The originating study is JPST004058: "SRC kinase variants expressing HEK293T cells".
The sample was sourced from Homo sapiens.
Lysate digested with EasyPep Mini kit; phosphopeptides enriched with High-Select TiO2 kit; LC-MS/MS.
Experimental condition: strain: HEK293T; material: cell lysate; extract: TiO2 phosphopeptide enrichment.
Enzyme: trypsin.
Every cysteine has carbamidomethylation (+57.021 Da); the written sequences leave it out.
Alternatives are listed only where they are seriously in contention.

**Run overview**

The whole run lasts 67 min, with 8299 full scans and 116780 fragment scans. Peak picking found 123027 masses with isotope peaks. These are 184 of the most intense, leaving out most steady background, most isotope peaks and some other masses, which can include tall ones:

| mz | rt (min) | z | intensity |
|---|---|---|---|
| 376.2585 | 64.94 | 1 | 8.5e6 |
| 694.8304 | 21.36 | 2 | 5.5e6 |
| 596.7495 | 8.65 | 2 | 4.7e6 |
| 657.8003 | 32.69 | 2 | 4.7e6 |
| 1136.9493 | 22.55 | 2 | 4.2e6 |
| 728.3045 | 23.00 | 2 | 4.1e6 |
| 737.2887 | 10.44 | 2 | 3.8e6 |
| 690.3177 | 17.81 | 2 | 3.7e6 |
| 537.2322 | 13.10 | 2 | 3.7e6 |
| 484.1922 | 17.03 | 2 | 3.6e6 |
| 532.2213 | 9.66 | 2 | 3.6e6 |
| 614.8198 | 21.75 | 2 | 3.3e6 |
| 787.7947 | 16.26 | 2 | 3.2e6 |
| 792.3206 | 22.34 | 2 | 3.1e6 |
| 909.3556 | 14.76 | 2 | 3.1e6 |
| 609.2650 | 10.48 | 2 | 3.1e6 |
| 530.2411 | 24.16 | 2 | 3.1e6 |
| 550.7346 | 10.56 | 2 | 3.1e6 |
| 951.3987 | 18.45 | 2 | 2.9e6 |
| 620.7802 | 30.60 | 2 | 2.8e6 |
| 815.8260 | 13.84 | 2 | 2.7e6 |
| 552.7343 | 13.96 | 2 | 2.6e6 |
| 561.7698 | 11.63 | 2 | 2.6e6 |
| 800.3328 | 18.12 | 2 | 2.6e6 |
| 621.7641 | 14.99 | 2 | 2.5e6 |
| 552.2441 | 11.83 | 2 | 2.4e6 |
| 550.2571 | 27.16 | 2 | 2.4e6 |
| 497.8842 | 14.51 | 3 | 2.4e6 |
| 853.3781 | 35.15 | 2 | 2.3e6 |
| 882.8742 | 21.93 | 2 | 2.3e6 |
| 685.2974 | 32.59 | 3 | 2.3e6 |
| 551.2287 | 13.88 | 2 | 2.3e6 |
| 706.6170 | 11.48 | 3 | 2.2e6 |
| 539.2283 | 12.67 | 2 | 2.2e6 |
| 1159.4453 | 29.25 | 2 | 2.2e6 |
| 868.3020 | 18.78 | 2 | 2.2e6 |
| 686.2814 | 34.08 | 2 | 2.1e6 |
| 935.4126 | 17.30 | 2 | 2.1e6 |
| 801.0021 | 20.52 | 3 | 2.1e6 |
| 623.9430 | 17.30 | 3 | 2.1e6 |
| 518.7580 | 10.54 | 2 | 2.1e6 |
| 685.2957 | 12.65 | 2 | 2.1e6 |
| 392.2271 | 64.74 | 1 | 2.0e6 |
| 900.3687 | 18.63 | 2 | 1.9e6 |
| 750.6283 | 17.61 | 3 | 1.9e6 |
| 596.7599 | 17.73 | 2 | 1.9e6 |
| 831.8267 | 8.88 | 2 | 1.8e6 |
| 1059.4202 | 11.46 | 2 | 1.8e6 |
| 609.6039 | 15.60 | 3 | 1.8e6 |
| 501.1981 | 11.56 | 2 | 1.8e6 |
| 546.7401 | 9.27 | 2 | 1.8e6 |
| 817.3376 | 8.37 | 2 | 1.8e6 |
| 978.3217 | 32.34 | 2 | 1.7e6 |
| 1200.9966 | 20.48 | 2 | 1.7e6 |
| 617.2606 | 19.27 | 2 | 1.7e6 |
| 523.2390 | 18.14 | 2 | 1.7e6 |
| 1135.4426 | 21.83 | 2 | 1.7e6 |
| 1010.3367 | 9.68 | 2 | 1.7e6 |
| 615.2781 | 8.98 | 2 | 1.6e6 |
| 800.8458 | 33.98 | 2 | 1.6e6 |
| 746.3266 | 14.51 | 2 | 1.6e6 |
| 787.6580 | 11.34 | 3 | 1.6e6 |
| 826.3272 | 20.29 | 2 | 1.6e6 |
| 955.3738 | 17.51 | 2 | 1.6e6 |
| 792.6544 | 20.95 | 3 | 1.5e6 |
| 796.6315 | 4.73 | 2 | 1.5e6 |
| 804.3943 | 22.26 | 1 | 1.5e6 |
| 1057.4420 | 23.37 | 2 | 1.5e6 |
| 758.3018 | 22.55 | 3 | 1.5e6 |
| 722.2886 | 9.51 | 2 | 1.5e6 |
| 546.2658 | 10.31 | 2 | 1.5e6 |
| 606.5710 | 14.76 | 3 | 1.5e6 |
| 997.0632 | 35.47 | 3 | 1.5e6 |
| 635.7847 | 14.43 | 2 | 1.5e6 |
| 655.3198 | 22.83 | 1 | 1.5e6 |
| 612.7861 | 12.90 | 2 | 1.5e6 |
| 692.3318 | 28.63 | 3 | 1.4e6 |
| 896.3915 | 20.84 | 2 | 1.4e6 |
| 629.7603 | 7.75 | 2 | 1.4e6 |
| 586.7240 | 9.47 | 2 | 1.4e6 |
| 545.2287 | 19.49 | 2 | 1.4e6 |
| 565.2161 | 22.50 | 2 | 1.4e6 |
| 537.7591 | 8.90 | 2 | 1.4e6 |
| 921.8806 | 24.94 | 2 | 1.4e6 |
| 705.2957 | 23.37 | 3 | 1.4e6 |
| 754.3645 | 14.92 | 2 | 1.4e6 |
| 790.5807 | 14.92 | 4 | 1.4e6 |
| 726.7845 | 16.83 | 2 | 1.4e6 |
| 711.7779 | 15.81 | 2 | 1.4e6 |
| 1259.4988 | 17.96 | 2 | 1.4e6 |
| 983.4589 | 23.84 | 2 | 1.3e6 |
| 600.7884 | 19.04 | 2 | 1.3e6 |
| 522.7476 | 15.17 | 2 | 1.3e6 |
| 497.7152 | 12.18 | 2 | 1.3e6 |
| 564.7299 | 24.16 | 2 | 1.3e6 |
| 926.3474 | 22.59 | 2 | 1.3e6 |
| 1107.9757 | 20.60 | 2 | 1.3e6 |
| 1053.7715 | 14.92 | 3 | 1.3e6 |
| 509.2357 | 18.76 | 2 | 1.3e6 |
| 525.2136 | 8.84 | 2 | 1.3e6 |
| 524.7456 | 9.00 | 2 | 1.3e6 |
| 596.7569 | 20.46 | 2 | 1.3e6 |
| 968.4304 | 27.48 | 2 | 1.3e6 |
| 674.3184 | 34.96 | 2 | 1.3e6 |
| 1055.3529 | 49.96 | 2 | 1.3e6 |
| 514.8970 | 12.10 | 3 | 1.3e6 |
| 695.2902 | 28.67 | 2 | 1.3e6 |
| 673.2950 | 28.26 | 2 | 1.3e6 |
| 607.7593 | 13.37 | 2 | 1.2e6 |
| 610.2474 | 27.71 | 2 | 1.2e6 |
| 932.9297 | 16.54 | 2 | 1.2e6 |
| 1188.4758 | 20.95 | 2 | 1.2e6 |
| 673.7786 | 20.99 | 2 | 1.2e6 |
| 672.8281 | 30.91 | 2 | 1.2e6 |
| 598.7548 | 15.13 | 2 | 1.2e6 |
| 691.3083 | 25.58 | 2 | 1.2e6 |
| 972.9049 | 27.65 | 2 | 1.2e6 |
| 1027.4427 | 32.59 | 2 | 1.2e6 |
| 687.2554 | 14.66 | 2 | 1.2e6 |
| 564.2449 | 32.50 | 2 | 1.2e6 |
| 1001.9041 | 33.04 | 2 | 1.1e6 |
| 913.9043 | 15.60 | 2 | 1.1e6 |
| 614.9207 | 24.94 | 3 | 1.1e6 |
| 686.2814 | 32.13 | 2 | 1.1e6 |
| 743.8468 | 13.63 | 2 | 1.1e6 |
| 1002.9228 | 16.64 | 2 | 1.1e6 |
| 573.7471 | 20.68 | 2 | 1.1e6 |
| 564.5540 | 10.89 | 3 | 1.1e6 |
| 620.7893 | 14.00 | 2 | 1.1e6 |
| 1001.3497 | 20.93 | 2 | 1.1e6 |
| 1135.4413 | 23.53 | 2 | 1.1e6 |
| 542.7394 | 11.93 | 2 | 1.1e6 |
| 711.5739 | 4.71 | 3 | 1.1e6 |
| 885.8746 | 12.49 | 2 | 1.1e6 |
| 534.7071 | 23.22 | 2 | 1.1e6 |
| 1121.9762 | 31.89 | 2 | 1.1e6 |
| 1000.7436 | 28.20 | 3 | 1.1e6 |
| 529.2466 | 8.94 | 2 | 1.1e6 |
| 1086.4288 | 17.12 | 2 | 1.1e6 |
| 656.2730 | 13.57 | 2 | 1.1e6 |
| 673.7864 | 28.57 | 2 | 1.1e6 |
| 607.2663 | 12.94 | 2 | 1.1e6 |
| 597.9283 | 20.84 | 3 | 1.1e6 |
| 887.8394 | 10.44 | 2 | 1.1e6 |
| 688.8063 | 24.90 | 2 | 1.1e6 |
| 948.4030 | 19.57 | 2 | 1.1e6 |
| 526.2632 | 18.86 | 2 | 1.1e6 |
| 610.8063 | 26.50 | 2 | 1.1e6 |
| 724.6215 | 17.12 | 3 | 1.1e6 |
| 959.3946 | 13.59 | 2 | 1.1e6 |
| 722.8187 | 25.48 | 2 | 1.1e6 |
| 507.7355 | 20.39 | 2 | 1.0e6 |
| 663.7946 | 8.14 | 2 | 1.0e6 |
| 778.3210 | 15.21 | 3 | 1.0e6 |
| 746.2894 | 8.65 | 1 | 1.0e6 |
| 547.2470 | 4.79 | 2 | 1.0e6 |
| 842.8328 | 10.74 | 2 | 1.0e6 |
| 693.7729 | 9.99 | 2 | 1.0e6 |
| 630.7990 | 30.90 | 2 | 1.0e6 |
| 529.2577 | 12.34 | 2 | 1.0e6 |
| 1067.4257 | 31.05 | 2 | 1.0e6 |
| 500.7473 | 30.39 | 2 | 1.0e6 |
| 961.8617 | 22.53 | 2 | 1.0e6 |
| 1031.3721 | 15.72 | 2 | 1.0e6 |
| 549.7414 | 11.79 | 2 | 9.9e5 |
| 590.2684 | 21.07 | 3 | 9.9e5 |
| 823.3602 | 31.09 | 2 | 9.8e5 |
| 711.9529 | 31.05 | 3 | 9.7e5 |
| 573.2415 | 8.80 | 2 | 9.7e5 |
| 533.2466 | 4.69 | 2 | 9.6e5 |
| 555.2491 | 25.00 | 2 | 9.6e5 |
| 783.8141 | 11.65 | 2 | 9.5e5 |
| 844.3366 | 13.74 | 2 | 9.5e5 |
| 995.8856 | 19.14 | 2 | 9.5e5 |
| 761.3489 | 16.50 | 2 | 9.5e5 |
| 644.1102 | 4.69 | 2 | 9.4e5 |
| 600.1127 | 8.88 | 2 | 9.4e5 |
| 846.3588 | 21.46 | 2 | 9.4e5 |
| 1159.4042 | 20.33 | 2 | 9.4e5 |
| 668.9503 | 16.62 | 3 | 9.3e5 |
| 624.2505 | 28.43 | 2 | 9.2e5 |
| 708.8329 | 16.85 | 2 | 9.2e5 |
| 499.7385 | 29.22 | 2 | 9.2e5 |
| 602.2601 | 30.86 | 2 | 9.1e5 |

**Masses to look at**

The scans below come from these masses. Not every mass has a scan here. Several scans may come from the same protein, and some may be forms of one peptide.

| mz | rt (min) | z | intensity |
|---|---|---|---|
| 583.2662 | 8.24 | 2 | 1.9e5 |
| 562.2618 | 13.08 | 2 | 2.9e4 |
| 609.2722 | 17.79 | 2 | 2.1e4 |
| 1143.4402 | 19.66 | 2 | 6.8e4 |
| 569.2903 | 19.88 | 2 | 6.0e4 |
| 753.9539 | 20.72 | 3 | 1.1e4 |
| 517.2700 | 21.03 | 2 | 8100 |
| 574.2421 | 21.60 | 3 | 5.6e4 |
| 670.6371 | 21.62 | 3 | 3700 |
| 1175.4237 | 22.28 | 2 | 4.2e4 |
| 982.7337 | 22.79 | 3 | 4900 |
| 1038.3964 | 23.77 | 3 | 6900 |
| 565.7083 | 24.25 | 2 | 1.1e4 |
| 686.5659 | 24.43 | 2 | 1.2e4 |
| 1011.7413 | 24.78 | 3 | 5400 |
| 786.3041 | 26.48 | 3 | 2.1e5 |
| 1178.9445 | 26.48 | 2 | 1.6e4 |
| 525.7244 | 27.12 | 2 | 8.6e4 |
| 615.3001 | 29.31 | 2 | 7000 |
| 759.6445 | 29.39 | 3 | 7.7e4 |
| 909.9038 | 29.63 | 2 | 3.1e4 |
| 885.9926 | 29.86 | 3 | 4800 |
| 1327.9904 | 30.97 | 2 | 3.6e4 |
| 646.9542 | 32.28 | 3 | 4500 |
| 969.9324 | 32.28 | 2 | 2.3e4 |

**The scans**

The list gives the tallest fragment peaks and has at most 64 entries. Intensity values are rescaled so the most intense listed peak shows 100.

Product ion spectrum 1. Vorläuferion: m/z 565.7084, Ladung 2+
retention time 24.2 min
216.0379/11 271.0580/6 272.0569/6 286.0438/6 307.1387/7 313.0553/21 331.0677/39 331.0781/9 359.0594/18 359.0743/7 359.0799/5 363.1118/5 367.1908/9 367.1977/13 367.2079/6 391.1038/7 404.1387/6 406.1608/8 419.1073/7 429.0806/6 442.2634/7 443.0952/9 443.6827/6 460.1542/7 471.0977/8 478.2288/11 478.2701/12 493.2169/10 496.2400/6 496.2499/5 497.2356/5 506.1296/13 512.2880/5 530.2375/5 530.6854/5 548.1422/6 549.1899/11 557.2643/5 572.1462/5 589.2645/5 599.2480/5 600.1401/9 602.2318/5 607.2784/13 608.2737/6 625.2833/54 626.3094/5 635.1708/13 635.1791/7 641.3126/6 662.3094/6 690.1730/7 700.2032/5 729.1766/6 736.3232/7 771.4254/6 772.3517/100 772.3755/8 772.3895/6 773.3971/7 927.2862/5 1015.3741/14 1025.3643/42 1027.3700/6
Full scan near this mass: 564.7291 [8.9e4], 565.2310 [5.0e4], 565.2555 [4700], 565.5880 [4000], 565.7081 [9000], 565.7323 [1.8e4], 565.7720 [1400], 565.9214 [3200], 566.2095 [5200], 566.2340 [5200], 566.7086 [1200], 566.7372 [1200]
Likeliest peptide: DY(ph)FEEYGK
Confidence: 99%
Identified fragments:
m/z 331.0677: a2+
m/z 359.0594: b2+
m/z 363.1118: internal-Y(ph)F-CO
m/z 367.1977: y3+
m/z 391.1038: internal-Y(ph)F
m/z 406.1608: internal-FEE
m/z 478.2288: y4-H2O+
m/z 496.2400: y4+
m/z 506.1296: b3+
m/z 607.2784: y5-H2O+
m/z 625.2833: y5+
m/z 635.1708: b4+
m/z 772.3517: y6+
m/z 927.2862: b6+
m/z 1015.3741: y7+

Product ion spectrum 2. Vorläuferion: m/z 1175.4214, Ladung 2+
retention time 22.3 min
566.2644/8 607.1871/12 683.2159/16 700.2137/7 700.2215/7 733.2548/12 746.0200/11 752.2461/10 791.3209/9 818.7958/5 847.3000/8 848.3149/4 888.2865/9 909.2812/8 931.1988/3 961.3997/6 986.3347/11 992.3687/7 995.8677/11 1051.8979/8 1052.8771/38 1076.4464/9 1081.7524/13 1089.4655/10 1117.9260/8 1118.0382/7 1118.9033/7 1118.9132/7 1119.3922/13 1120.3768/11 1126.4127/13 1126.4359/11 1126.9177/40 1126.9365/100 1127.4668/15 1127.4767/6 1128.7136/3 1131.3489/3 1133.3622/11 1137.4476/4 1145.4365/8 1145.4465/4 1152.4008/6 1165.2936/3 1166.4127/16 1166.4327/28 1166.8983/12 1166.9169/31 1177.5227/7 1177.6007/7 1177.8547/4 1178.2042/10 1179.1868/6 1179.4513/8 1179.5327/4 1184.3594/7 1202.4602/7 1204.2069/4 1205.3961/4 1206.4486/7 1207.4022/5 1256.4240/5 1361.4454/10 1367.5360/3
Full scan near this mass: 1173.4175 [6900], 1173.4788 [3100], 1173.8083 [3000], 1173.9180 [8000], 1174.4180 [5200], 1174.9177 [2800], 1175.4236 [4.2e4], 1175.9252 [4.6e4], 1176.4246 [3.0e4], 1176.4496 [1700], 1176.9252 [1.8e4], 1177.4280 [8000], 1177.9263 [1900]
Likeliest peptide: NMGGPY(ph)GGGNYGPGGSGGS(ph)GGYGGR
Confidence: 65%
Also possible: NMGGPYGGGNY(ph)GPGGSGGS(ph)GGYGGR, probability 10%; NMGGPY(ph)GGGNYGPGGSGGSGGY(ph)GGR, probability 5%; other, probability 20%
The doubt is over which residue is modified.
Identified fragments (best match):
m/z 566.2644: y6+
m/z 700.2137: b6+
m/z 733.2548: y7+
m/z 847.3000: y9+
m/z 995.8677: y21++
m/z 1052.8771: y23++
m/z 1126.4359: precursor-H3PO4++
m/z 1131.3489: b11-NH3+
m/z 1145.4365: y13+
m/z 1166.4127: precursor-H2O++
m/z 1166.9169: precursor-NH3++
m/z 1202.4602: y14+
m/z 1205.3961: b12+

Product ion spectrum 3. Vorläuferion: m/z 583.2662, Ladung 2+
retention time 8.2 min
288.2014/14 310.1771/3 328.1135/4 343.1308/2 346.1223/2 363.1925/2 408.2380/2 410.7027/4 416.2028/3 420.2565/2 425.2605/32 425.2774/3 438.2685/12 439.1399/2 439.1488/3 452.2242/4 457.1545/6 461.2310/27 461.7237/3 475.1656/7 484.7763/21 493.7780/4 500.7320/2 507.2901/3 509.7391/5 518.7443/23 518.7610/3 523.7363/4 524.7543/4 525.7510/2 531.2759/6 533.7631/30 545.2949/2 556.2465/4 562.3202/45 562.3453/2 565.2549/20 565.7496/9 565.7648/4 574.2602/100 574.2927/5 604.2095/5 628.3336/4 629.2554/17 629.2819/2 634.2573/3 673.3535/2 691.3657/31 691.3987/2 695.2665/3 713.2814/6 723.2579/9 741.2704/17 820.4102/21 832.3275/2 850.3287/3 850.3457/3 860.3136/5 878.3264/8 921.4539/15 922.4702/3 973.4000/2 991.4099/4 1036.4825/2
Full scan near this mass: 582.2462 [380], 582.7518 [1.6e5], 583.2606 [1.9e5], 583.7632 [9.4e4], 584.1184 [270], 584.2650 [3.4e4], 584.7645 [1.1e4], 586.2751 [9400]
Likeliest peptide: EDTEEHHLR
Confidence: 99%
Identified fragments:
m/z 288.2014: y2+
m/z 328.1135: b3-H2O+
m/z 346.1223: b3+
m/z 408.2380: y3-NH3+
m/z 410.7027: y6++
m/z 425.2605: y3+
m/z 452.2242: y7-H2O++
m/z 457.1545: b4-H2O+
m/z 461.2310: y7++
m/z 475.1656: b4+
m/z 509.7391: y8-H2O++
m/z 518.7443: y8++
m/z 545.2949: y4-NH3+
m/z 562.3202: y4+
m/z 574.2602: precursor-H2O++
m/z 604.2095: b5+
m/z 673.3535: y5-H2O+
m/z 691.3657: y5+
m/z 723.2579: b6-H2O+
m/z 741.2704: b6+
m/z 820.4102: y6+
m/z 850.3287: a7+
m/z 860.3136: b7-H2O+
m/z 878.3264: b7+
m/z 921.4539: y7+
m/z 973.4000: b8-H2O+
m/z 991.4099: b8+
m/z 1036.4825: y8+

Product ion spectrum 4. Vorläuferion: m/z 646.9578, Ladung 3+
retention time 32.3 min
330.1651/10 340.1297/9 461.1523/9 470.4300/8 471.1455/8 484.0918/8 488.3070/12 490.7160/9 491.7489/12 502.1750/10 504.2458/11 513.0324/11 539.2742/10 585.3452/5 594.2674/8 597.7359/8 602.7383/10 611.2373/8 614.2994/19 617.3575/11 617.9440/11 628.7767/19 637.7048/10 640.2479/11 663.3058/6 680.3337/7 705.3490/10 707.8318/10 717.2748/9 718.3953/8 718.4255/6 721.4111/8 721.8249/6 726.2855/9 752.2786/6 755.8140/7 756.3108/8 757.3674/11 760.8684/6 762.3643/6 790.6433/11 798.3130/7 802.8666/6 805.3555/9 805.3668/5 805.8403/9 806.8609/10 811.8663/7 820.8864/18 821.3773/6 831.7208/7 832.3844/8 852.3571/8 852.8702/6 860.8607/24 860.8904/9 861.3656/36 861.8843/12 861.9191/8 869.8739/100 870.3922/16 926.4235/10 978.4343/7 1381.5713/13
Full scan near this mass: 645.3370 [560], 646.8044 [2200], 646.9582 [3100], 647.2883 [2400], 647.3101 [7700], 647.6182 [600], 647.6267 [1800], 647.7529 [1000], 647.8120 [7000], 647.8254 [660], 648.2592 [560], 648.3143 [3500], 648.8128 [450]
Likeliest peptide: SLEVRS(ph)PEY(ph)TEVELK
Confidence: 99%
Identified fragments:
m/z 330.1651: b3+
m/z 488.3070: y4+
m/z 585.3452: b5+
m/z 594.2674: y9++
m/z 611.2373: b9++
m/z 614.2994: precursor-H3PO4+++
m/z 617.3575: y5+
m/z 617.9440: y14+++
m/z 628.7767: y10-H3PO4++
m/z 717.2748: b11-H2O++
m/z 718.3953: y6+
m/z 726.2855: b11++
m/z 755.8140: y11++
m/z 756.3108: y11++ 13C
m/z 805.3555: y12++
m/z 820.8864: y13-H3PO4++
m/z 860.8607: y13-H2O++
m/z 861.3656: y13-NH3++
m/z 869.8739: y13++
m/z 926.4235: y14++
m/z 978.4343: b8+

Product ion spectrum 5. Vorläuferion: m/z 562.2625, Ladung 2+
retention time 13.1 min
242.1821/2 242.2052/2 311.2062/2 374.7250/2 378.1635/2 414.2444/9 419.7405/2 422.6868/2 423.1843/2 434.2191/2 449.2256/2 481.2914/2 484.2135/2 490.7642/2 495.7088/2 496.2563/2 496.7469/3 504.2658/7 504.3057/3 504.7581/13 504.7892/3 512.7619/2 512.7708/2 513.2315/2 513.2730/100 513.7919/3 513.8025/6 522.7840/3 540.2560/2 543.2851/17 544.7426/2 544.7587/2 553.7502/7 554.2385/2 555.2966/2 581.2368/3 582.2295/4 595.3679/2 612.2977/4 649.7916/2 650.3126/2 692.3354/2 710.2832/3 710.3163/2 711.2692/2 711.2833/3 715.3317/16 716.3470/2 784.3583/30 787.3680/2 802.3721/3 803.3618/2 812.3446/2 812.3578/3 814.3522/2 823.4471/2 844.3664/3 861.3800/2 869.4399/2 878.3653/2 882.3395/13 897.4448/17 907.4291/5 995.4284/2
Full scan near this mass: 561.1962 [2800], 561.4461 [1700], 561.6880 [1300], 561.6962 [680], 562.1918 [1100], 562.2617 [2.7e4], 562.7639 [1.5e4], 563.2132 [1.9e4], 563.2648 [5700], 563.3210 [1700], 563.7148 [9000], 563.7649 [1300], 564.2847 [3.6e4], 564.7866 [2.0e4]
Likeliest peptide: unassigned

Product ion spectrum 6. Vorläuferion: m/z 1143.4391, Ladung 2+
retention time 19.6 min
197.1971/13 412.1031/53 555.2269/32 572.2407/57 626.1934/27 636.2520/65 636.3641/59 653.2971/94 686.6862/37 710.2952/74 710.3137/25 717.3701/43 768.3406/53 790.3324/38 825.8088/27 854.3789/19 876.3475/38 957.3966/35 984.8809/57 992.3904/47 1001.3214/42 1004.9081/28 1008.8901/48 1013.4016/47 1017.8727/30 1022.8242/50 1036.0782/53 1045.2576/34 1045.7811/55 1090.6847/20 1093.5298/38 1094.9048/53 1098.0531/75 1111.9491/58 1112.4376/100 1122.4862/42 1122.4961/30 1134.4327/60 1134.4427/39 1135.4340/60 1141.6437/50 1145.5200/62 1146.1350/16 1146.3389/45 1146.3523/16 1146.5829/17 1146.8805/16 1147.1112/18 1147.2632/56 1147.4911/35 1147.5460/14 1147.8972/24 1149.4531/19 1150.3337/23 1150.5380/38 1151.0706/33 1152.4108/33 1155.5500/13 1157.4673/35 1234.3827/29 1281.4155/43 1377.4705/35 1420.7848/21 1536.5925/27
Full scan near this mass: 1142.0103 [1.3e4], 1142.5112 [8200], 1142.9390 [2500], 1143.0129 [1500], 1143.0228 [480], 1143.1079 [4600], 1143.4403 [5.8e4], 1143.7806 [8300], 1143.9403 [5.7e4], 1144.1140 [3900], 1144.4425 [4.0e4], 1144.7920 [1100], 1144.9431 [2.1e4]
Likeliest peptide: NM(ox)GGPYGGGNY(ph)GPGGSGGSGGYGGR
Confidence: 75%
Also possible: NM(ox)GGPY(ph)GGGNYGPGGSGGSGGYGGR, probability 15%
The doubt is over which residue is modified.
Identified fragments (best match):
m/z 636.2520: b6+
m/z 653.2971: y7+
m/z 710.3137: y8+
m/z 825.8088: y19++
m/z 854.3789: y10+
m/z 1122.4961: y14+
m/z 1134.4327: precursor-H2O++
m/z 1146.3523: b11-H2O+
m/z 1536.5925: y17+

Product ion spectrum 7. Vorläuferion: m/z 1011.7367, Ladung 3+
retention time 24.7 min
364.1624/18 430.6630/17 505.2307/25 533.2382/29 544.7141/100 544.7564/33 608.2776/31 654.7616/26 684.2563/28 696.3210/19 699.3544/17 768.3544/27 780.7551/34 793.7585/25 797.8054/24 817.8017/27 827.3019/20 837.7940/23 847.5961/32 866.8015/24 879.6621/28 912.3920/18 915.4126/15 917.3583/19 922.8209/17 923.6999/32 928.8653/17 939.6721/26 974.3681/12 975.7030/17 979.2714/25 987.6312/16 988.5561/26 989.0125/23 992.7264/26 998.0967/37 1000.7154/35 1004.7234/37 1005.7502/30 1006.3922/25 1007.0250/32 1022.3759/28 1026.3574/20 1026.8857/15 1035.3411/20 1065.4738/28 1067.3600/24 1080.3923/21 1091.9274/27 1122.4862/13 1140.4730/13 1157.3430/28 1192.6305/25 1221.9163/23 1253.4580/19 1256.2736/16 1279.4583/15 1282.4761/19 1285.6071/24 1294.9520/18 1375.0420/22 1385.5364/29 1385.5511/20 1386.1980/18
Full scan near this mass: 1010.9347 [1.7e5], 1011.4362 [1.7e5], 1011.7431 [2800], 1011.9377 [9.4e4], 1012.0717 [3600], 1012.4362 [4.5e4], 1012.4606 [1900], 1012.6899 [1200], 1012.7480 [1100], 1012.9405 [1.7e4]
Likeliest peptide: SGN(deam)FGGSRNMGGPY(ph)GGGNYGPGGSGGSGGYGGR
Confidence: 25%
Also possible: SGNFGGSRN(deam)MGGPY(ph)GGGNYGPGGSGGSGGYGGR, probability 15%; SGNFGGSRNMGGPY(ph)GGGN(deam)YGPGGSGGSGGYGGR, probability 10%; other, probability 50%
Identified fragments (best match):
m/z 533.2382: y13++
m/z 817.8017: b17++
m/z 1005.7502: precursor-H2O+++
m/z 1065.4738: y13+
m/z 1122.4862: y14+
m/z 1282.4761: b29-H2O++

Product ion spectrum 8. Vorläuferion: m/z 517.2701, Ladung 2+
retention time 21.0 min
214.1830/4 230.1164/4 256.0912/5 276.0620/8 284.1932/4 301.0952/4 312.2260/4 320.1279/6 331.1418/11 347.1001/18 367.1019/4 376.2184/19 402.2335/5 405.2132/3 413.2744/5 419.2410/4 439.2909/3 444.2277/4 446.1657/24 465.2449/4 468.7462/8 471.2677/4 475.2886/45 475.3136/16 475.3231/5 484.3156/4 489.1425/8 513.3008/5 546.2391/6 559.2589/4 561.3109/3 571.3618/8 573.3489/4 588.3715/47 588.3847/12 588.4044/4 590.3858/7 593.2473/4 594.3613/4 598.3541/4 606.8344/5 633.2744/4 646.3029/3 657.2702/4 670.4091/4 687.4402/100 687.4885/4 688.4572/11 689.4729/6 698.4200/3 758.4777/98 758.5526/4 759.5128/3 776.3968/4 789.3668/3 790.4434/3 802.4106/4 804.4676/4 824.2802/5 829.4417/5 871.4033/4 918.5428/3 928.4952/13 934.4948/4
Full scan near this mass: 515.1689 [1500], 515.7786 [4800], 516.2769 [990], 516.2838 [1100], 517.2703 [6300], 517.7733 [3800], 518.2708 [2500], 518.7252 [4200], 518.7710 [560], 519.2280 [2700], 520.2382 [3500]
Likeliest peptide: DCAVIVTQK
Confidence: 99%
Identified fragments:
m/z 276.0620: b2+
m/z 312.2260: internal-VIV
m/z 331.1418: internal-CAV
m/z 347.1001: b3+
m/z 376.2184: y3+
m/z 413.2744: internal-VIVT
m/z 444.2277: internal-CAVI
m/z 446.1657: b4+
m/z 475.2886: y4+
m/z 559.2589: b5+
m/z 588.3715: y5+
m/z 670.4091: y6-NH3+
m/z 687.4402: y6+
m/z 758.4777: y7+

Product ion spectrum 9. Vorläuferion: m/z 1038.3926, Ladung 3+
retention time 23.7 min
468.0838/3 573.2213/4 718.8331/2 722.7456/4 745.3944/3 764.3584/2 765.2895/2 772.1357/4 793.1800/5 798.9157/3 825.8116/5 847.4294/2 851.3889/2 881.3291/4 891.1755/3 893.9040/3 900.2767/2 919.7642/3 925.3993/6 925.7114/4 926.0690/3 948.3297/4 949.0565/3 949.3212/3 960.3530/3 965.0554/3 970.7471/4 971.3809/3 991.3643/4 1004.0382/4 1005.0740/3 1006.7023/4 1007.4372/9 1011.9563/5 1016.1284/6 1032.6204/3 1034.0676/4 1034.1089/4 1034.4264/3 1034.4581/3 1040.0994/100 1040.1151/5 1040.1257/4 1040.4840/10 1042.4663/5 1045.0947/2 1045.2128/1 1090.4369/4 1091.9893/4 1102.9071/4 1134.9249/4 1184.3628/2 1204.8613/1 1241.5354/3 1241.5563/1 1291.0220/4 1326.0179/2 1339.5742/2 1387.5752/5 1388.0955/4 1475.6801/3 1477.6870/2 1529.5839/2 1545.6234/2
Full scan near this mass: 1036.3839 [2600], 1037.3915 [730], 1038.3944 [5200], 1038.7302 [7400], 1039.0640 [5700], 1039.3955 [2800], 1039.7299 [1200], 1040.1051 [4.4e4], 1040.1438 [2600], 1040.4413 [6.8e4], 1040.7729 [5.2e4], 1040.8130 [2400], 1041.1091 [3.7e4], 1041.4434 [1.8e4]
Likeliest peptide: S(ph)GNFGGSRNMGGPYGGGNYGPGGSGGS(ph)GGYGGR picked at isotope +1
Confidence: 10%
Also possible: S(ph)GN(deam)FGGSRNMGGPYGGGNYGPGGSGGSGGY(ph)GGR, probability 10%; S(ph)GNFGGSRNMGGPYGGGNYGPGGS(ph)GGSGGYGGR picked at isotope +1, probability 5%; other, probability 75%
Identified fragments (best match):
m/z 573.2213: b11++
m/z 825.8116: y19++
m/z 991.3643: y11+
m/z 1387.5752: y30++

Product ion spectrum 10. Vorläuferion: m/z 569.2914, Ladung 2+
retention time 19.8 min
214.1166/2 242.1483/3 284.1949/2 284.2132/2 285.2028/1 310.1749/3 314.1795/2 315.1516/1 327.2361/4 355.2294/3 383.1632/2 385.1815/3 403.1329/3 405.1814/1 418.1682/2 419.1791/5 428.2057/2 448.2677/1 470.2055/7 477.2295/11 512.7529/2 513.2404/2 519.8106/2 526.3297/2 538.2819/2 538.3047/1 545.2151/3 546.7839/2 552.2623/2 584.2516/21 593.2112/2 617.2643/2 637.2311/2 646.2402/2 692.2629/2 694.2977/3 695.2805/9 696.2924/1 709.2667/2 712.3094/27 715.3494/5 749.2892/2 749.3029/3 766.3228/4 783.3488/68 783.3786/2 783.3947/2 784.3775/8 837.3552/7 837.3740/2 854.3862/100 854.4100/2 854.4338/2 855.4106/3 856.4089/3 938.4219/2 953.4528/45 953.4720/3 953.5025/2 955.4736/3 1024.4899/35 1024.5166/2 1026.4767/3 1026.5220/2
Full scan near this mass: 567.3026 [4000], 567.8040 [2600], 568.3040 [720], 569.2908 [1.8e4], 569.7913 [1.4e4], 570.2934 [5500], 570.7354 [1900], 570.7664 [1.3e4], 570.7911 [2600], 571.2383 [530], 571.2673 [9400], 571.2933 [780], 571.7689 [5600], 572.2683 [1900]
Likeliest peptide: IAVAAQNCYK
Confidence: 99%
Identified fragments:
m/z 242.1483: internal-AVA
m/z 284.1949: b3+
m/z 310.1749: y2+
m/z 355.2294: b4+
m/z 385.1815: internal-AAQN
m/z 419.1791: y7-NH3++
m/z 470.2055: y3+
m/z 477.2295: y8++
m/z 512.7529: y9++
m/z 584.2516: y4+
m/z 695.2805: y5-NH3+
m/z 712.3094: y5+
m/z 766.3228: y6-NH3+
m/z 783.3488: y6+
m/z 837.3552: y7-NH3+
m/z 854.3862: y7+
m/z 953.4528: y8+
m/z 1024.4899: y9+

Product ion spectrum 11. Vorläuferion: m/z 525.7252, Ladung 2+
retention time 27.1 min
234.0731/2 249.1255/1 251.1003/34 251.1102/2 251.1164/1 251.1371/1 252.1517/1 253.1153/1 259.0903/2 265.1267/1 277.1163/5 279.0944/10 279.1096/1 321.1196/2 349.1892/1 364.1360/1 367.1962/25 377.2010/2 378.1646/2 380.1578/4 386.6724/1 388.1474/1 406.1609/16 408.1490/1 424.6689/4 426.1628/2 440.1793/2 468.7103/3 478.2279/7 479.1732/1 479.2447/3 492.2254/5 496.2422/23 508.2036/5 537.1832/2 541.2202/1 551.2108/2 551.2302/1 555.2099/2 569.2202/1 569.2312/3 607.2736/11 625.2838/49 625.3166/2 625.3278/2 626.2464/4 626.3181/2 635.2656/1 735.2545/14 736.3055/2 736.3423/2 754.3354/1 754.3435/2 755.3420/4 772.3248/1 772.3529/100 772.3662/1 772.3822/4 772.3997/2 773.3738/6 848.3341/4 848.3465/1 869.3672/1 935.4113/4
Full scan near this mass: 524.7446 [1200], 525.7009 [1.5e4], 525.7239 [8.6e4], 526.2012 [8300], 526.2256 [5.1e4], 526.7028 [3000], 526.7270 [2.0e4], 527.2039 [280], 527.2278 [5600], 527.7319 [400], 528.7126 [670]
Against scan 1, this peptide measures about 79.97 Da lighter. Shared peaks include scan 1's y3+, y4+, y5+ and y6+. Shifted by that mass: scan 1's b2+ to 279.0944, b3+ to 426.1628, b4+ to 555.2099, y7+ to 935.4113.
Likeliest peptide: DYFEEYGK
Confidence: 99%
Identified fragments:
m/z 251.1003: a2+
m/z 259.0903: internal-EE
m/z 277.1163: internal-FE
m/z 279.0944: b2+
m/z 367.1962: y3+
m/z 378.1646: y6-NH3++
m/z 386.6724: y6++
m/z 388.1474: internal-FEE-H2O
m/z 406.1609: internal-FEE
m/z 408.1490: b3-H2O+
m/z 426.1628: b3+
m/z 440.1793: internal-YFE
m/z 478.2279: y4-H2O+
m/z 479.1732: internal-EEYG
m/z 496.2422: y4+
m/z 555.2099: b4+
m/z 569.2202: internal-YFEE
m/z 607.2736: y5-H2O+
m/z 625.2838: y5+
m/z 754.3435: y6-H2O+
m/z 772.3529: y6+
m/z 935.4113: y7+

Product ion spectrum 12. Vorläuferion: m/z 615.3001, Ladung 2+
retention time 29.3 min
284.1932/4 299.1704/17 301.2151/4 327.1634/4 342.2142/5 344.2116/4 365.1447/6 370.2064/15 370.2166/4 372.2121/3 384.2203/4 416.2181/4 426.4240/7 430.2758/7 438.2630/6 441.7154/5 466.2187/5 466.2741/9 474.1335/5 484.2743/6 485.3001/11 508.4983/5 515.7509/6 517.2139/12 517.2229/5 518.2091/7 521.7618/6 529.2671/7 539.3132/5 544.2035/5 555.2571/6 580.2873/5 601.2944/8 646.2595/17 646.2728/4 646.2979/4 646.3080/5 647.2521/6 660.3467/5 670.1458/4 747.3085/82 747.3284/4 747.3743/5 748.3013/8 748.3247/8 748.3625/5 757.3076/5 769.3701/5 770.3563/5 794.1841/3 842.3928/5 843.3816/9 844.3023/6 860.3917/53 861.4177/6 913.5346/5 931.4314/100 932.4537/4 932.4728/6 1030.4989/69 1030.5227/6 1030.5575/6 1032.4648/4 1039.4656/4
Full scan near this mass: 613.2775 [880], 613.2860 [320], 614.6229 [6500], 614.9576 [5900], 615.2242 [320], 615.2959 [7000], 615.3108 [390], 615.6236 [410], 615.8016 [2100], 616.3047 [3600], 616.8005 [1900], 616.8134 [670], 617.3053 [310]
Likeliest peptide: AQVALTEY(ph)VR
Confidence: 99%
Identified fragments:
m/z 299.1704: b3+
m/z 342.2142: a4+
m/z 370.2064: b4+
m/z 466.2187: y7++
m/z 515.7509: y8++
m/z 517.2139: y3+
m/z 646.2595: y4+
m/z 747.3085: y5+
m/z 842.3928: y6-H2O+
m/z 860.3917: y6+
m/z 931.4314: y7+
m/z 1030.4989: y8+

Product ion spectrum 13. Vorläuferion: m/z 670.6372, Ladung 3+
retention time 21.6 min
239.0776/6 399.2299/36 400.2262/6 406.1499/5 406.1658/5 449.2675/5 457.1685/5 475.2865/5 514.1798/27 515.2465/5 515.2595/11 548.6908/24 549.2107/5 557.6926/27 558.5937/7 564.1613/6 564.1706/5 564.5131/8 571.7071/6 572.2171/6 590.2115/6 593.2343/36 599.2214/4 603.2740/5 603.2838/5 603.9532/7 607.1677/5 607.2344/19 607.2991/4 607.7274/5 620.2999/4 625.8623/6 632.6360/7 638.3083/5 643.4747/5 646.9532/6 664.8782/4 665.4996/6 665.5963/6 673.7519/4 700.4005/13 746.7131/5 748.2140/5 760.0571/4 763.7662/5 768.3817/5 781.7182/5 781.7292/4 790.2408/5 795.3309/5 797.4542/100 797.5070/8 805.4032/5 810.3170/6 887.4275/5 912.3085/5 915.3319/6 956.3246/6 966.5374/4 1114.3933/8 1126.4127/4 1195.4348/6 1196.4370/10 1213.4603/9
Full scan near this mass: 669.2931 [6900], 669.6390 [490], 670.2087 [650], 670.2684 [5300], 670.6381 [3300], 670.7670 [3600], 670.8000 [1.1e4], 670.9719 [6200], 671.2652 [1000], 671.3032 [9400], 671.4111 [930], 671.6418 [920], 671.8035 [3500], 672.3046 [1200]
Likeliest peptide: ASY(ph)GHSQTDSVPGPAVAASK
Confidence: 85%
Also possible: other, probability 15%
Identified fragments:
m/z 399.2299: y9++
m/z 406.1499: b7++
m/z 475.2865: y5+
m/z 514.1798: b9++
m/z 548.6908: b10-H2O++
m/z 557.6926: b10++
m/z 607.2344: b11++
m/z 700.4005: y8+
m/z 797.4542: y9+
m/z 912.3085: b8+
m/z 966.5374: y11-NH3+
m/z 1114.3933: b10+
m/z 1195.4348: b11-H2O+
m/z 1196.4370: b11-NH3+
m/z 1213.4603: b11+

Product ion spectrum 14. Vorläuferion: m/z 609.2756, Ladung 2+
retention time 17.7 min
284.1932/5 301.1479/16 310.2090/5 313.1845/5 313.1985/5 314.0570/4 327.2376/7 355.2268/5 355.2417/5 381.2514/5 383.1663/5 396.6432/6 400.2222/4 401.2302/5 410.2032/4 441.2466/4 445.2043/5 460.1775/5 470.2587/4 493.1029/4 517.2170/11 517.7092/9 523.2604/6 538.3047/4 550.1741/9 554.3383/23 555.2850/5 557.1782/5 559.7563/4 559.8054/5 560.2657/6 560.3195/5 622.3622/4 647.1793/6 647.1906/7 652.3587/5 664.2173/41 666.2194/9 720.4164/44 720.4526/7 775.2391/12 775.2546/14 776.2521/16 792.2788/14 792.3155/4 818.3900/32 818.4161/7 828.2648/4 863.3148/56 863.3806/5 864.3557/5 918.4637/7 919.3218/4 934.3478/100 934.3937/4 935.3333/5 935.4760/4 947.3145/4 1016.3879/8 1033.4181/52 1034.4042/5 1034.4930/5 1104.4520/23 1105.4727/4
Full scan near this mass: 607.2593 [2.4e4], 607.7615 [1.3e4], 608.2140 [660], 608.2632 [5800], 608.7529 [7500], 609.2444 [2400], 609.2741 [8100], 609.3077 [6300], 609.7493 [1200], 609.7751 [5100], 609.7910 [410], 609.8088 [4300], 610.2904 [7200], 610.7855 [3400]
Compared with scan 10, this peptide measures about 79.97 Da heavier. Recurring here: that scan's b3+. Shifted by that mass: scan 10's y3+ to 550.1741, y4+ to 664.2173, y5+ to 792.2788, y6+ to 863.3148, y7+ to 934.3478.
Likeliest peptide: IAVAAQNCY(ph)K
Confidence: 99%
Identified fragments:
m/z 284.1932: b3+
m/z 396.6432: y5++
m/z 517.2170: y8++
m/z 550.1741: y3+
m/z 554.3383: b6+
m/z 647.1906: y4-NH3+
m/z 664.2173: y4+
m/z 775.2546: y5-NH3+
m/z 792.2788: y5+
m/z 863.3148: y6+
m/z 934.3478: y7+
m/z 1016.3879: y8-NH3+
m/z 1033.4181: y8+
m/z 1104.4520: y9+

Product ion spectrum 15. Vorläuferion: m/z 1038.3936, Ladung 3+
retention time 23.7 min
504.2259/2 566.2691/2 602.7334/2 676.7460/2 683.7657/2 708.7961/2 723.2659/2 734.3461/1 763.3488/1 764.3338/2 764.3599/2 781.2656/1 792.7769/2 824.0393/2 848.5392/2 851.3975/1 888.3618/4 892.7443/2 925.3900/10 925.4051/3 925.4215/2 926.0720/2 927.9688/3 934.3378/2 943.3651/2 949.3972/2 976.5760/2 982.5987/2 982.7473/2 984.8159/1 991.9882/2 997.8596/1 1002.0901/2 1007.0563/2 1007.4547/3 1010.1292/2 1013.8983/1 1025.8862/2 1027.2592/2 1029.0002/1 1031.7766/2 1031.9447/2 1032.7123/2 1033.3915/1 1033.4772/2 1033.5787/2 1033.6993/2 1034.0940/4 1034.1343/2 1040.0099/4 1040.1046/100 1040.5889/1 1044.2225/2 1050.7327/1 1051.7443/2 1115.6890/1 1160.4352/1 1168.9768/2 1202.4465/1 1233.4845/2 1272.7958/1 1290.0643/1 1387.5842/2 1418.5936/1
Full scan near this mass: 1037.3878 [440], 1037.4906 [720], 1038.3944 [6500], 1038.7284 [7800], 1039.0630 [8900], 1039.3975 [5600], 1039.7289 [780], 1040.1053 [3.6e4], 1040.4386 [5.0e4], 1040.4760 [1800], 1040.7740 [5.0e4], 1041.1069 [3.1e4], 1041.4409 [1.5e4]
Likeliest peptide: S(ph)GN(deam)FGGSRNMGGPYGGGNYGPGGSGGS(ph)GGYGGR
Confidence: 15%
Also possible: S(ph)GNFGGSRNMGGPYGGGN(deam)YGPGGSGGS(ph)GGYGGR, probability 10%; S(ph)GNFGGSRN(deam)MGGPYGGGNYGPGGSGGS(ph)GGYGGR, probability 10%; other, probability 65%
Identified fragments (best match):
m/z 566.2691: y6+
m/z 723.2659: b14-H2O++
m/z 934.3378: y10+
m/z 1032.7123: precursor-NH3+++
m/z 1033.3915: b21++
m/z 1202.4465: y14+
m/z 1387.5842: y30++

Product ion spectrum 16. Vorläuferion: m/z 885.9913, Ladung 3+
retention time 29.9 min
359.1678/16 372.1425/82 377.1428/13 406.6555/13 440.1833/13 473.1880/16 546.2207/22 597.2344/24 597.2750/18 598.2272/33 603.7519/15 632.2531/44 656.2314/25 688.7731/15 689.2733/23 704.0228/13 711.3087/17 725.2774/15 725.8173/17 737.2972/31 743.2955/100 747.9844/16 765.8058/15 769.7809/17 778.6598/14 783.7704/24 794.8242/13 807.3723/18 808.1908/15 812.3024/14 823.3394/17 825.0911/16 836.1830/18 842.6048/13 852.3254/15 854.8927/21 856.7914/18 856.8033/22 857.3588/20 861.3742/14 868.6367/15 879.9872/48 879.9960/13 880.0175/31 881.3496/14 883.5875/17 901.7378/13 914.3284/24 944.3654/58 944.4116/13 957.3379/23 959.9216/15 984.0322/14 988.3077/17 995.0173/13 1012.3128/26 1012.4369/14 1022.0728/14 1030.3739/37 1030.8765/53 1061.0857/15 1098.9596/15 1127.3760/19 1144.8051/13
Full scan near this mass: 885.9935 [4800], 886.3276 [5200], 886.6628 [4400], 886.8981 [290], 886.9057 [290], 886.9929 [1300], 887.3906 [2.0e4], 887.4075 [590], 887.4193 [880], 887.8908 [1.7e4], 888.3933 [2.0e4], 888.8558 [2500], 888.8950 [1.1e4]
Likeliest peptide: GFGDGYN(deam)GY(ph)GGGPGGGNFGGSPGY(ph)GGGR
Confidence: 60%
Also possible: other, probability 40%
Identified fragments:
m/z 372.1425: y7++
m/z 377.1428: b4+
m/z 406.6555: y8-H2O++
m/z 546.2207: y11++
m/z 597.2344: b6+
m/z 688.7731: y15++
m/z 689.2733: y15++ 13C
m/z 737.2972: y16++
m/z 743.2955: y7+
m/z 765.8058: y17++
m/z 812.3024: y8-H2O+
m/z 879.9872: precursor-H2O+++
m/z 944.3654: y10+
m/z 1012.3128: b9+
m/z 1030.3739: y22++
m/z 1030.8765: y22++ 13C

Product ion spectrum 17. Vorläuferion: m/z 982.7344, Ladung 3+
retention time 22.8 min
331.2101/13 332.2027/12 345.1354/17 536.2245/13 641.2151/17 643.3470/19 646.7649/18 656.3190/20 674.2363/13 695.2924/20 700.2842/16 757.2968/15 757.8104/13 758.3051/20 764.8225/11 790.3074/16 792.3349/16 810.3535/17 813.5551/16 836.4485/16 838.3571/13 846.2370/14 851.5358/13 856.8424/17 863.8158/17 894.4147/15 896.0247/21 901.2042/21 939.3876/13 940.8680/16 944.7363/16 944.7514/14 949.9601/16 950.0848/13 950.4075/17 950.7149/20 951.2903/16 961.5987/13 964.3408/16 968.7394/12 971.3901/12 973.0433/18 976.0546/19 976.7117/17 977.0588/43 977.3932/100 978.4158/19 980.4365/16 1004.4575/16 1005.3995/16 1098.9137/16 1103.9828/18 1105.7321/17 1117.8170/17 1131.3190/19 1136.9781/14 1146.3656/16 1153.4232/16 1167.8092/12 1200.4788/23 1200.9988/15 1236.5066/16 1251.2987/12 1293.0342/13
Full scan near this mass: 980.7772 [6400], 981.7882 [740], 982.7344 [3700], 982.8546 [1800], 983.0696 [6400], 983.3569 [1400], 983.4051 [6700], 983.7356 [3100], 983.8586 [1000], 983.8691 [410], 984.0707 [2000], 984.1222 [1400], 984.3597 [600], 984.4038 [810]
Likeliest peptide: ENTMAENEAGKEEQEGMEES(ph)PQSVGR
Confidence: 90%
Identified fragments:
m/z 331.2101: y3+
m/z 345.1354: b3+
m/z 643.3470: y6+
m/z 757.2968: y13++
m/z 790.3074: b7+
m/z 792.3349: y7-H2O+
m/z 810.3535: y7+
m/z 939.3876: y8+
m/z 950.0848: precursor-H3PO4+++
m/z 950.4075: y16++
m/z 976.7117: precursor-H2O+++
m/z 977.0588: precursor-NH3+++
m/z 977.3932: precursor-NH3+++ 13C
m/z 1005.3995: y18-H2O++
m/z 1200.4788: y21++
m/z 1293.0342: y23-NH3++

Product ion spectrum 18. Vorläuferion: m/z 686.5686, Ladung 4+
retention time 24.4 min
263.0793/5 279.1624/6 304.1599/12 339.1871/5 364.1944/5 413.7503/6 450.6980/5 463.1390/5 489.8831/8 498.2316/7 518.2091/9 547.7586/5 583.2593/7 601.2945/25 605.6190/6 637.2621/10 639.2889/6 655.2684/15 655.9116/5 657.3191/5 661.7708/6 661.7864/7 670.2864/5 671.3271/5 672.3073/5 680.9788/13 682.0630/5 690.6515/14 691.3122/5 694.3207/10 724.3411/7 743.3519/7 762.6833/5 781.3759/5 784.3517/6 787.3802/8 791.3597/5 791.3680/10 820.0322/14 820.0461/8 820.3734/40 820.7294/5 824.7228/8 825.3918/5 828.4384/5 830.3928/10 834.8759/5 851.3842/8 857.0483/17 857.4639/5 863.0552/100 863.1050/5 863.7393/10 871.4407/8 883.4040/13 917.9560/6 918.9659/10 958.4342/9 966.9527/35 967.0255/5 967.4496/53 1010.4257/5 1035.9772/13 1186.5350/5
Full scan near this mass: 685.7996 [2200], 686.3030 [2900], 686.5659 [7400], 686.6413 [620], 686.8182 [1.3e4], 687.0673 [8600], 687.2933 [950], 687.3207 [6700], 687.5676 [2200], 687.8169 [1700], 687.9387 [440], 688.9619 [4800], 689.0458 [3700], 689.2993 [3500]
Likeliest peptide: GVESSDVHPAPTVQQMSS(ph)PKPAEER
Confidence: 65%
Also possible: GVESSDVHPAPTVQQMS(ph)SPKPAEER, probability 20%; other, probability 15%
The doubt is over which residue is modified.
Identified fragments (best match):
m/z 304.1599: y2+
m/z 489.8831: y12+++
m/z 601.2945: y5+
m/z 661.7708: y11-NH3++
m/z 670.2864: y11++
m/z 672.3073: y24++++
m/z 682.0630: precursor-H2O++++
m/z 690.6515: y18+++
m/z 694.3207: b14-NH3++
m/z 820.0461: y22+++
m/z 857.0483: b24+++
m/z 863.0552: y23+++
m/z 917.9560: y17-H3PO4++
m/z 958.4342: y17-NH3++
m/z 966.9527: y17++
m/z 967.4496: y17++ 13C

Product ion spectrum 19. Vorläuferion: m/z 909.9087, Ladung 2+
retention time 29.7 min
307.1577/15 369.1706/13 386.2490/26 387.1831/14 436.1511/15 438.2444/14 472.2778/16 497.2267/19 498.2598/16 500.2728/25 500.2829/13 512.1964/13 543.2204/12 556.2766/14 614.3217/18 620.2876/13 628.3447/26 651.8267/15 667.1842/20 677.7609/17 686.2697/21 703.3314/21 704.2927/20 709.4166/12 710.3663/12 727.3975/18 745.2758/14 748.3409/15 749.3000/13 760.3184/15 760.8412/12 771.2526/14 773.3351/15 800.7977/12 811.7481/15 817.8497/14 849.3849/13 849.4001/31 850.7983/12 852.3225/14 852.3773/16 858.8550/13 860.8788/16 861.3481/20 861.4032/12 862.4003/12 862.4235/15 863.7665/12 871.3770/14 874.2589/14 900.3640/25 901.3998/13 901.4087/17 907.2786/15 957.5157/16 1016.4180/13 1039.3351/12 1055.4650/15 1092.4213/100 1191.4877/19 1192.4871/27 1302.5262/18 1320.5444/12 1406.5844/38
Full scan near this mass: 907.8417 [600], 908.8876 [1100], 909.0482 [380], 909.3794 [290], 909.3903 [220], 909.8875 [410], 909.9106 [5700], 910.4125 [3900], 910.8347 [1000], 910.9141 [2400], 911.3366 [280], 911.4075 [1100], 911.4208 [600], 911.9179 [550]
Likeliest peptide: IADISQVY(ph)TQNAEMR
Confidence: 99%
Identified fragments:
m/z 472.2778: a5+
m/z 500.2728: b5+
m/z 620.2876: y5+
m/z 710.3663: b7-NH3+
m/z 727.3975: b7+
m/z 748.3409: y6+
m/z 817.8497: y13++
m/z 849.3849: y7+
m/z 901.3998: precursor-NH3++
m/z 1092.4213: y8+
m/z 1191.4877: y9+
m/z 1192.4871: y9+ 13C
m/z 1302.5262: y10-NH3+
m/z 1406.5844: y11+

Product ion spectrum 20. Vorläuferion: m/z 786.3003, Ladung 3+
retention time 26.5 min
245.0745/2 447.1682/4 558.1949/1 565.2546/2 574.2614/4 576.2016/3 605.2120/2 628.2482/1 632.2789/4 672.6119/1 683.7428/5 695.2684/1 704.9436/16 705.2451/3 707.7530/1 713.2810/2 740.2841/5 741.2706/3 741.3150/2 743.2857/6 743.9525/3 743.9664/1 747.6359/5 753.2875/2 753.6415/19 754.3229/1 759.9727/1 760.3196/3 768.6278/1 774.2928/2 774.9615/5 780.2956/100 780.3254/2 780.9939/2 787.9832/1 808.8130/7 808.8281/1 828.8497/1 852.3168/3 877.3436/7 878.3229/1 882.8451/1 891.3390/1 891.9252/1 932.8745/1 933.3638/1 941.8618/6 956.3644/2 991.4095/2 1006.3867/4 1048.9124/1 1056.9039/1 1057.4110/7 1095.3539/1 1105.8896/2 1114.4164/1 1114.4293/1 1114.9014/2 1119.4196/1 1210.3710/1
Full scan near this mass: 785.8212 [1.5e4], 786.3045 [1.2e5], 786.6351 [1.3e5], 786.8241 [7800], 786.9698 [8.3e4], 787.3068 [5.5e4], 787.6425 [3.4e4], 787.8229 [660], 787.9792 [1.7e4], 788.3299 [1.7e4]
Compared with scan 3, the neutral mass is about 1191.36 Da heavier. Recurring here: scan 3's b6+, b7+ and b8+. Moved by the same mass, divided by the ion's charge: scan 3's y6++ to 1006.3867 (y14++ here), y7++ to 1056.9039 (y15++ here), y8++ to 1114.4164 (y16++ here).
Likeliest peptide: EDTEEHHLRDY(ph)FEEY(ph)GK
Confidence: 99%
Identified fragments:
m/z 245.0745: b2+
m/z 447.1682: y3+
m/z 558.1949: y4-H2O+
m/z 565.2546: b9-H2O++
m/z 574.2614: b9++
m/z 576.2016: y4+
m/z 628.2482: internal-LRDY(ph)
m/z 683.7428: y9++
m/z 704.9436: y15+++
m/z 705.2451: y5+
m/z 740.2841: y10++
m/z 741.2706: b6+
m/z 743.2857: y16+++
m/z 753.2875: b11++
m/z 753.6415: precursor-H3PO4+++
m/z 780.2956: precursor-H2O+++
m/z 808.8130: y11++
m/z 852.3168: y6+
m/z 877.3436: y12++
m/z 878.3229: b7+
m/z 882.8451: b13-NH3++
m/z 891.3390: b13++
m/z 932.8745: y13-H2O++
m/z 933.3638: y13-NH3++
m/z 941.8618: y13++
m/z 991.4095: b8+
m/z 1006.3867: y14++
m/z 1056.9039: y15++
m/z 1095.3539: y7+
m/z 1105.8896: b16++
m/z 1114.4164: y16++
m/z 1210.3710: y8+

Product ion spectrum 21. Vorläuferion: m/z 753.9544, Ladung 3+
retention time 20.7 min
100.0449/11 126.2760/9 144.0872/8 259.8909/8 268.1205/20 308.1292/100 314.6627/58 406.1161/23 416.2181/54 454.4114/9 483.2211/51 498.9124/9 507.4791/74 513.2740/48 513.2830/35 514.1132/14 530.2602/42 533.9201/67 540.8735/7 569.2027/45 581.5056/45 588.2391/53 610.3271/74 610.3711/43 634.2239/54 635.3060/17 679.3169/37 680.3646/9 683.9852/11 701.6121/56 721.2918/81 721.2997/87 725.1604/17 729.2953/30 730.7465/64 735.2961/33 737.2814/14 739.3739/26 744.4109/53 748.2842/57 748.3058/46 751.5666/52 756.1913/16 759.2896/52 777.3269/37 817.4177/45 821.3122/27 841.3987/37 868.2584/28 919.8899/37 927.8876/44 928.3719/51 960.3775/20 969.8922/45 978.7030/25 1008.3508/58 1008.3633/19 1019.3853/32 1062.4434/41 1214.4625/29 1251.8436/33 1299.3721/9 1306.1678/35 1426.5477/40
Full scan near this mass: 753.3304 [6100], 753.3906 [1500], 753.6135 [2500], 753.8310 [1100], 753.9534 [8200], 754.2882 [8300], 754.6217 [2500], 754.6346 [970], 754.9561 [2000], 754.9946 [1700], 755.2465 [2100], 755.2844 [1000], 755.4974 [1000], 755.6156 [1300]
Likeliest peptide: S(ph)HTPSFTSCSSSHS(ph)PPGPSR
Confidence: 65%
Also possible: SHT(ph)PSFTSCSSSHS(ph)PPGPSR, probability 5%; other, probability 30%
The doubt is over which residue is modified.
Identified fragments (best match):
m/z 308.1292: b3-H3PO4+
m/z 406.1161: b3+
m/z 416.2181: y4+
m/z 513.2740: y5+
m/z 588.2391: y11++
m/z 610.3271: y6+
m/z 721.2997: precursor-H3PO4+++
m/z 748.2842: precursor-NH3+++
m/z 777.3269: y7+
m/z 927.8876: y17++
m/z 969.8922: y18-NH3++

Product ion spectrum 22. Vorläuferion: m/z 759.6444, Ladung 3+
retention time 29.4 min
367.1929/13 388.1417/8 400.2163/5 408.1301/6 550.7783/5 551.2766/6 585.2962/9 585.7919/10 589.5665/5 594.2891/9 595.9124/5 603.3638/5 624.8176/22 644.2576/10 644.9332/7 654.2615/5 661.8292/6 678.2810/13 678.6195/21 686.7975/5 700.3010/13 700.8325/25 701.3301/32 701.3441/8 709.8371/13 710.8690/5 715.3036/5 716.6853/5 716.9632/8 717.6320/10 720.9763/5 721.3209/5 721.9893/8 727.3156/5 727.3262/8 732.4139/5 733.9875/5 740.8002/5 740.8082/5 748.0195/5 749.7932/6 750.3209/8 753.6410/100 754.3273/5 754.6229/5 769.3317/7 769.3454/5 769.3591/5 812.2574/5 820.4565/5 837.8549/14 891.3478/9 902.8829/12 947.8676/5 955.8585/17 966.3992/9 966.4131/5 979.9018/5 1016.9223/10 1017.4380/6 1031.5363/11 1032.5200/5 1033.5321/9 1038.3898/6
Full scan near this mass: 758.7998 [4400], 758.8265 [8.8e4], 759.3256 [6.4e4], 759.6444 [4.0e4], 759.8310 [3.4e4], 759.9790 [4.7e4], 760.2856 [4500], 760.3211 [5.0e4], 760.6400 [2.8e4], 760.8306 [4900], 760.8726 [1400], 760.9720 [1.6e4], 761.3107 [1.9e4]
Compared with scan 20, the neutral mass is about 79.97 Da lighter. Recurring here: that scan's b13++. Shifted by that mass, divided by the ion's charge: scan 20's y3+ to 367.1929, y10++ to 700.3010, y14++ to 966.3992, y15++ to 1016.9223, y15+++ to 678.2810.
Likeliest peptide: EDTEEHHLRDY(ph)FEEYGK
Confidence: 90%
Identified fragments:
m/z 367.1929: y3+
m/z 678.2810: y15+++
m/z 678.6195: y15+++ 13C
m/z 700.3010: y10++
m/z 753.6410: precursor-H2O+++
m/z 754.3273: y6-H2O+
m/z 891.3478: b13++
m/z 955.8585: b14++
m/z 966.3992: y14++
m/z 1016.9223: y15++

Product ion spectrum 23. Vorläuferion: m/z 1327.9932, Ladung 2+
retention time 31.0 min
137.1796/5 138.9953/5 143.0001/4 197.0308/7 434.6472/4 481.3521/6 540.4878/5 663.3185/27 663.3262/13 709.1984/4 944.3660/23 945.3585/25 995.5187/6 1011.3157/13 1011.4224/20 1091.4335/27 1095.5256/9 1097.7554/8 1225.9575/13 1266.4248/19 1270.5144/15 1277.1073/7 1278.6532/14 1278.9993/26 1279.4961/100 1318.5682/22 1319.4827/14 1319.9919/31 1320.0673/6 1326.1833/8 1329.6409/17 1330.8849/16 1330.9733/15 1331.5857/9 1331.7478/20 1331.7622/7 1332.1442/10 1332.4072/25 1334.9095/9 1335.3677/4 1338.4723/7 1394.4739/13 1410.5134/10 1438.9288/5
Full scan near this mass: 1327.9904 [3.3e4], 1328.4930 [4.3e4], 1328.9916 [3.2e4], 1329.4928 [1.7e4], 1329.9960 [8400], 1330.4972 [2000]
Likeliest peptide: GFGDGYNGY(ph)GGGPGGGNFGGS(ph)PGYGGGR
Confidence: 35%
Also possible: GFGDGY(ph)NGYGGGPGGGNFGGS(ph)PGYGGGR, probability 15%; other, probability 50%
The doubt is over which residue is modified.
Identified fragments (best match):
m/z 663.3185: y7+
m/z 944.3660: y10+
m/z 1011.3157: b9+
m/z 1091.4335: y11+
m/z 1225.9575: y26++
m/z 1278.9993: precursor-H3PO4++
m/z 1319.4827: precursor-NH3++
m/z 1319.9919: precursor-NH3++ 13C

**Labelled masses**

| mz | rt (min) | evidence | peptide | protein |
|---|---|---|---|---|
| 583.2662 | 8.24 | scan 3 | EDTEEHHLR | HNRNPA2B1 (or a close relative) |
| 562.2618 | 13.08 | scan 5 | unassigned | - |
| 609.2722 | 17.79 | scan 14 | IAVAAQNCY(ph)K | TPI1 |
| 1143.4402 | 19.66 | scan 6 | NM(ox)GGPYGGGNY(ph)GPGGSGGSGGYGGR (site uncertain) | HNRNPA2B1 |
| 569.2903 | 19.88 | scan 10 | IAVAAQNCYK | TPI1 |
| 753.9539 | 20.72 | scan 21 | S(ph)HTPSFTSCSSSHS(ph)PPGPSR (uncertain) | RBM20, if the peptide is right |
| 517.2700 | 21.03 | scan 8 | DCAVIVTQK | PSMA6 |
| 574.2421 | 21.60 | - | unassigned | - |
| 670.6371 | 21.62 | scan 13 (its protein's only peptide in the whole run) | ASY(ph)GHSQTDSVPGPAVAASK | DGKH (rests on one peptide) |
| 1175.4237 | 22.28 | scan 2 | NMGGPY(ph)GGGNYGPGGSGGS(ph)GGYGGR (site uncertain) | HNRNPA2B1 |
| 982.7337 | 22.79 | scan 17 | ENTMAENEAGKEEQEGMEES(ph)PQSVGR | RBM20 |
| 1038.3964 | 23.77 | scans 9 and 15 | S(ph)GN(deam)FGGSRNMGGPYGGGNYGPGGSGGS(ph)GGYGGR (only a guess) | HNRNPA2B1, if the peptide is right |
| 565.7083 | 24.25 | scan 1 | DY(ph)FEEYGK | HNRNPA2B1 |
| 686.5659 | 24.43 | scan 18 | GVESSDVHPAPTVQQMSS(ph)PKPAEER (site uncertain) | RBM20 |
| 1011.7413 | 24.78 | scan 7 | SGN(deam)FGGSRNMGGPY(ph)GGGNYGPGGSGGSGGYGGR (only a guess) | HNRNPA2B1, if the peptide is right |
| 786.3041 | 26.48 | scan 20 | EDTEEHHLRDY(ph)FEEY(ph)GK | HNRNPA2B1 |
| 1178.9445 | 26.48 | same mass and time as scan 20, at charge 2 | EDTEEHHLRDY(ph)FEEY(ph)GK | HNRNPA2B1 |
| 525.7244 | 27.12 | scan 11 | DYFEEYGK | HNRNPA2B1 |
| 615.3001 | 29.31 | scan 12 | AQVALTEY(ph)VR | NR2F6 |
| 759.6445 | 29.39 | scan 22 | EDTEEHHLRDY(ph)FEEYGK | HNRNPA2B1 |
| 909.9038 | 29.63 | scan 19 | IADISQVY(ph)TQNAEMR | PSMA6 |
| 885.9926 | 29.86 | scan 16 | GFGDGYN(deam)GY(ph)GGGPGGGNFGGSPGY(ph)GGGR (uncertain) | HNRNPA2B1, if the peptide is right |
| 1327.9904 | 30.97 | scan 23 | GFGDGYNGY(ph)GGGPGGGNFGGS(ph)PGYGGGR (only a guess) | HNRNPA2B1, if the peptide is right |
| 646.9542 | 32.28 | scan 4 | SLEVRS(ph)PEY(ph)TEVELK | RBM20 |
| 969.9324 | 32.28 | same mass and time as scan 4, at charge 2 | SLEVRS(ph)PEY(ph)TEVELK | RBM20 |

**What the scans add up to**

- Scans 1, 2, 3, 6, 11, 20 and 22: 4 peptides of Heterogeneous nuclear ribonucleoproteins A2/B1 (HNRNPA2B1, P22626). These scans cover residues 121-137 and 326-350 of its 353 residues. 1 of the peptides could also come from a close relative. Scans 7, 9, 15, 16 and 23 may belong here too.
- Scans 4, 17 and 18: 3 peptides of RNA-binding protein 20 (RBM20, Q5T481). These scans cover residues 843-868, 1031-1055 and 1115-1129 of its 1227 residues. Scan 21 may belong here too.
- Scans 8 and 19: 2 peptides of Proteasome subunit alpha type-6 (PSMA6, P60900). These scans cover residues 46-54 and 118-132 of its 246 residues.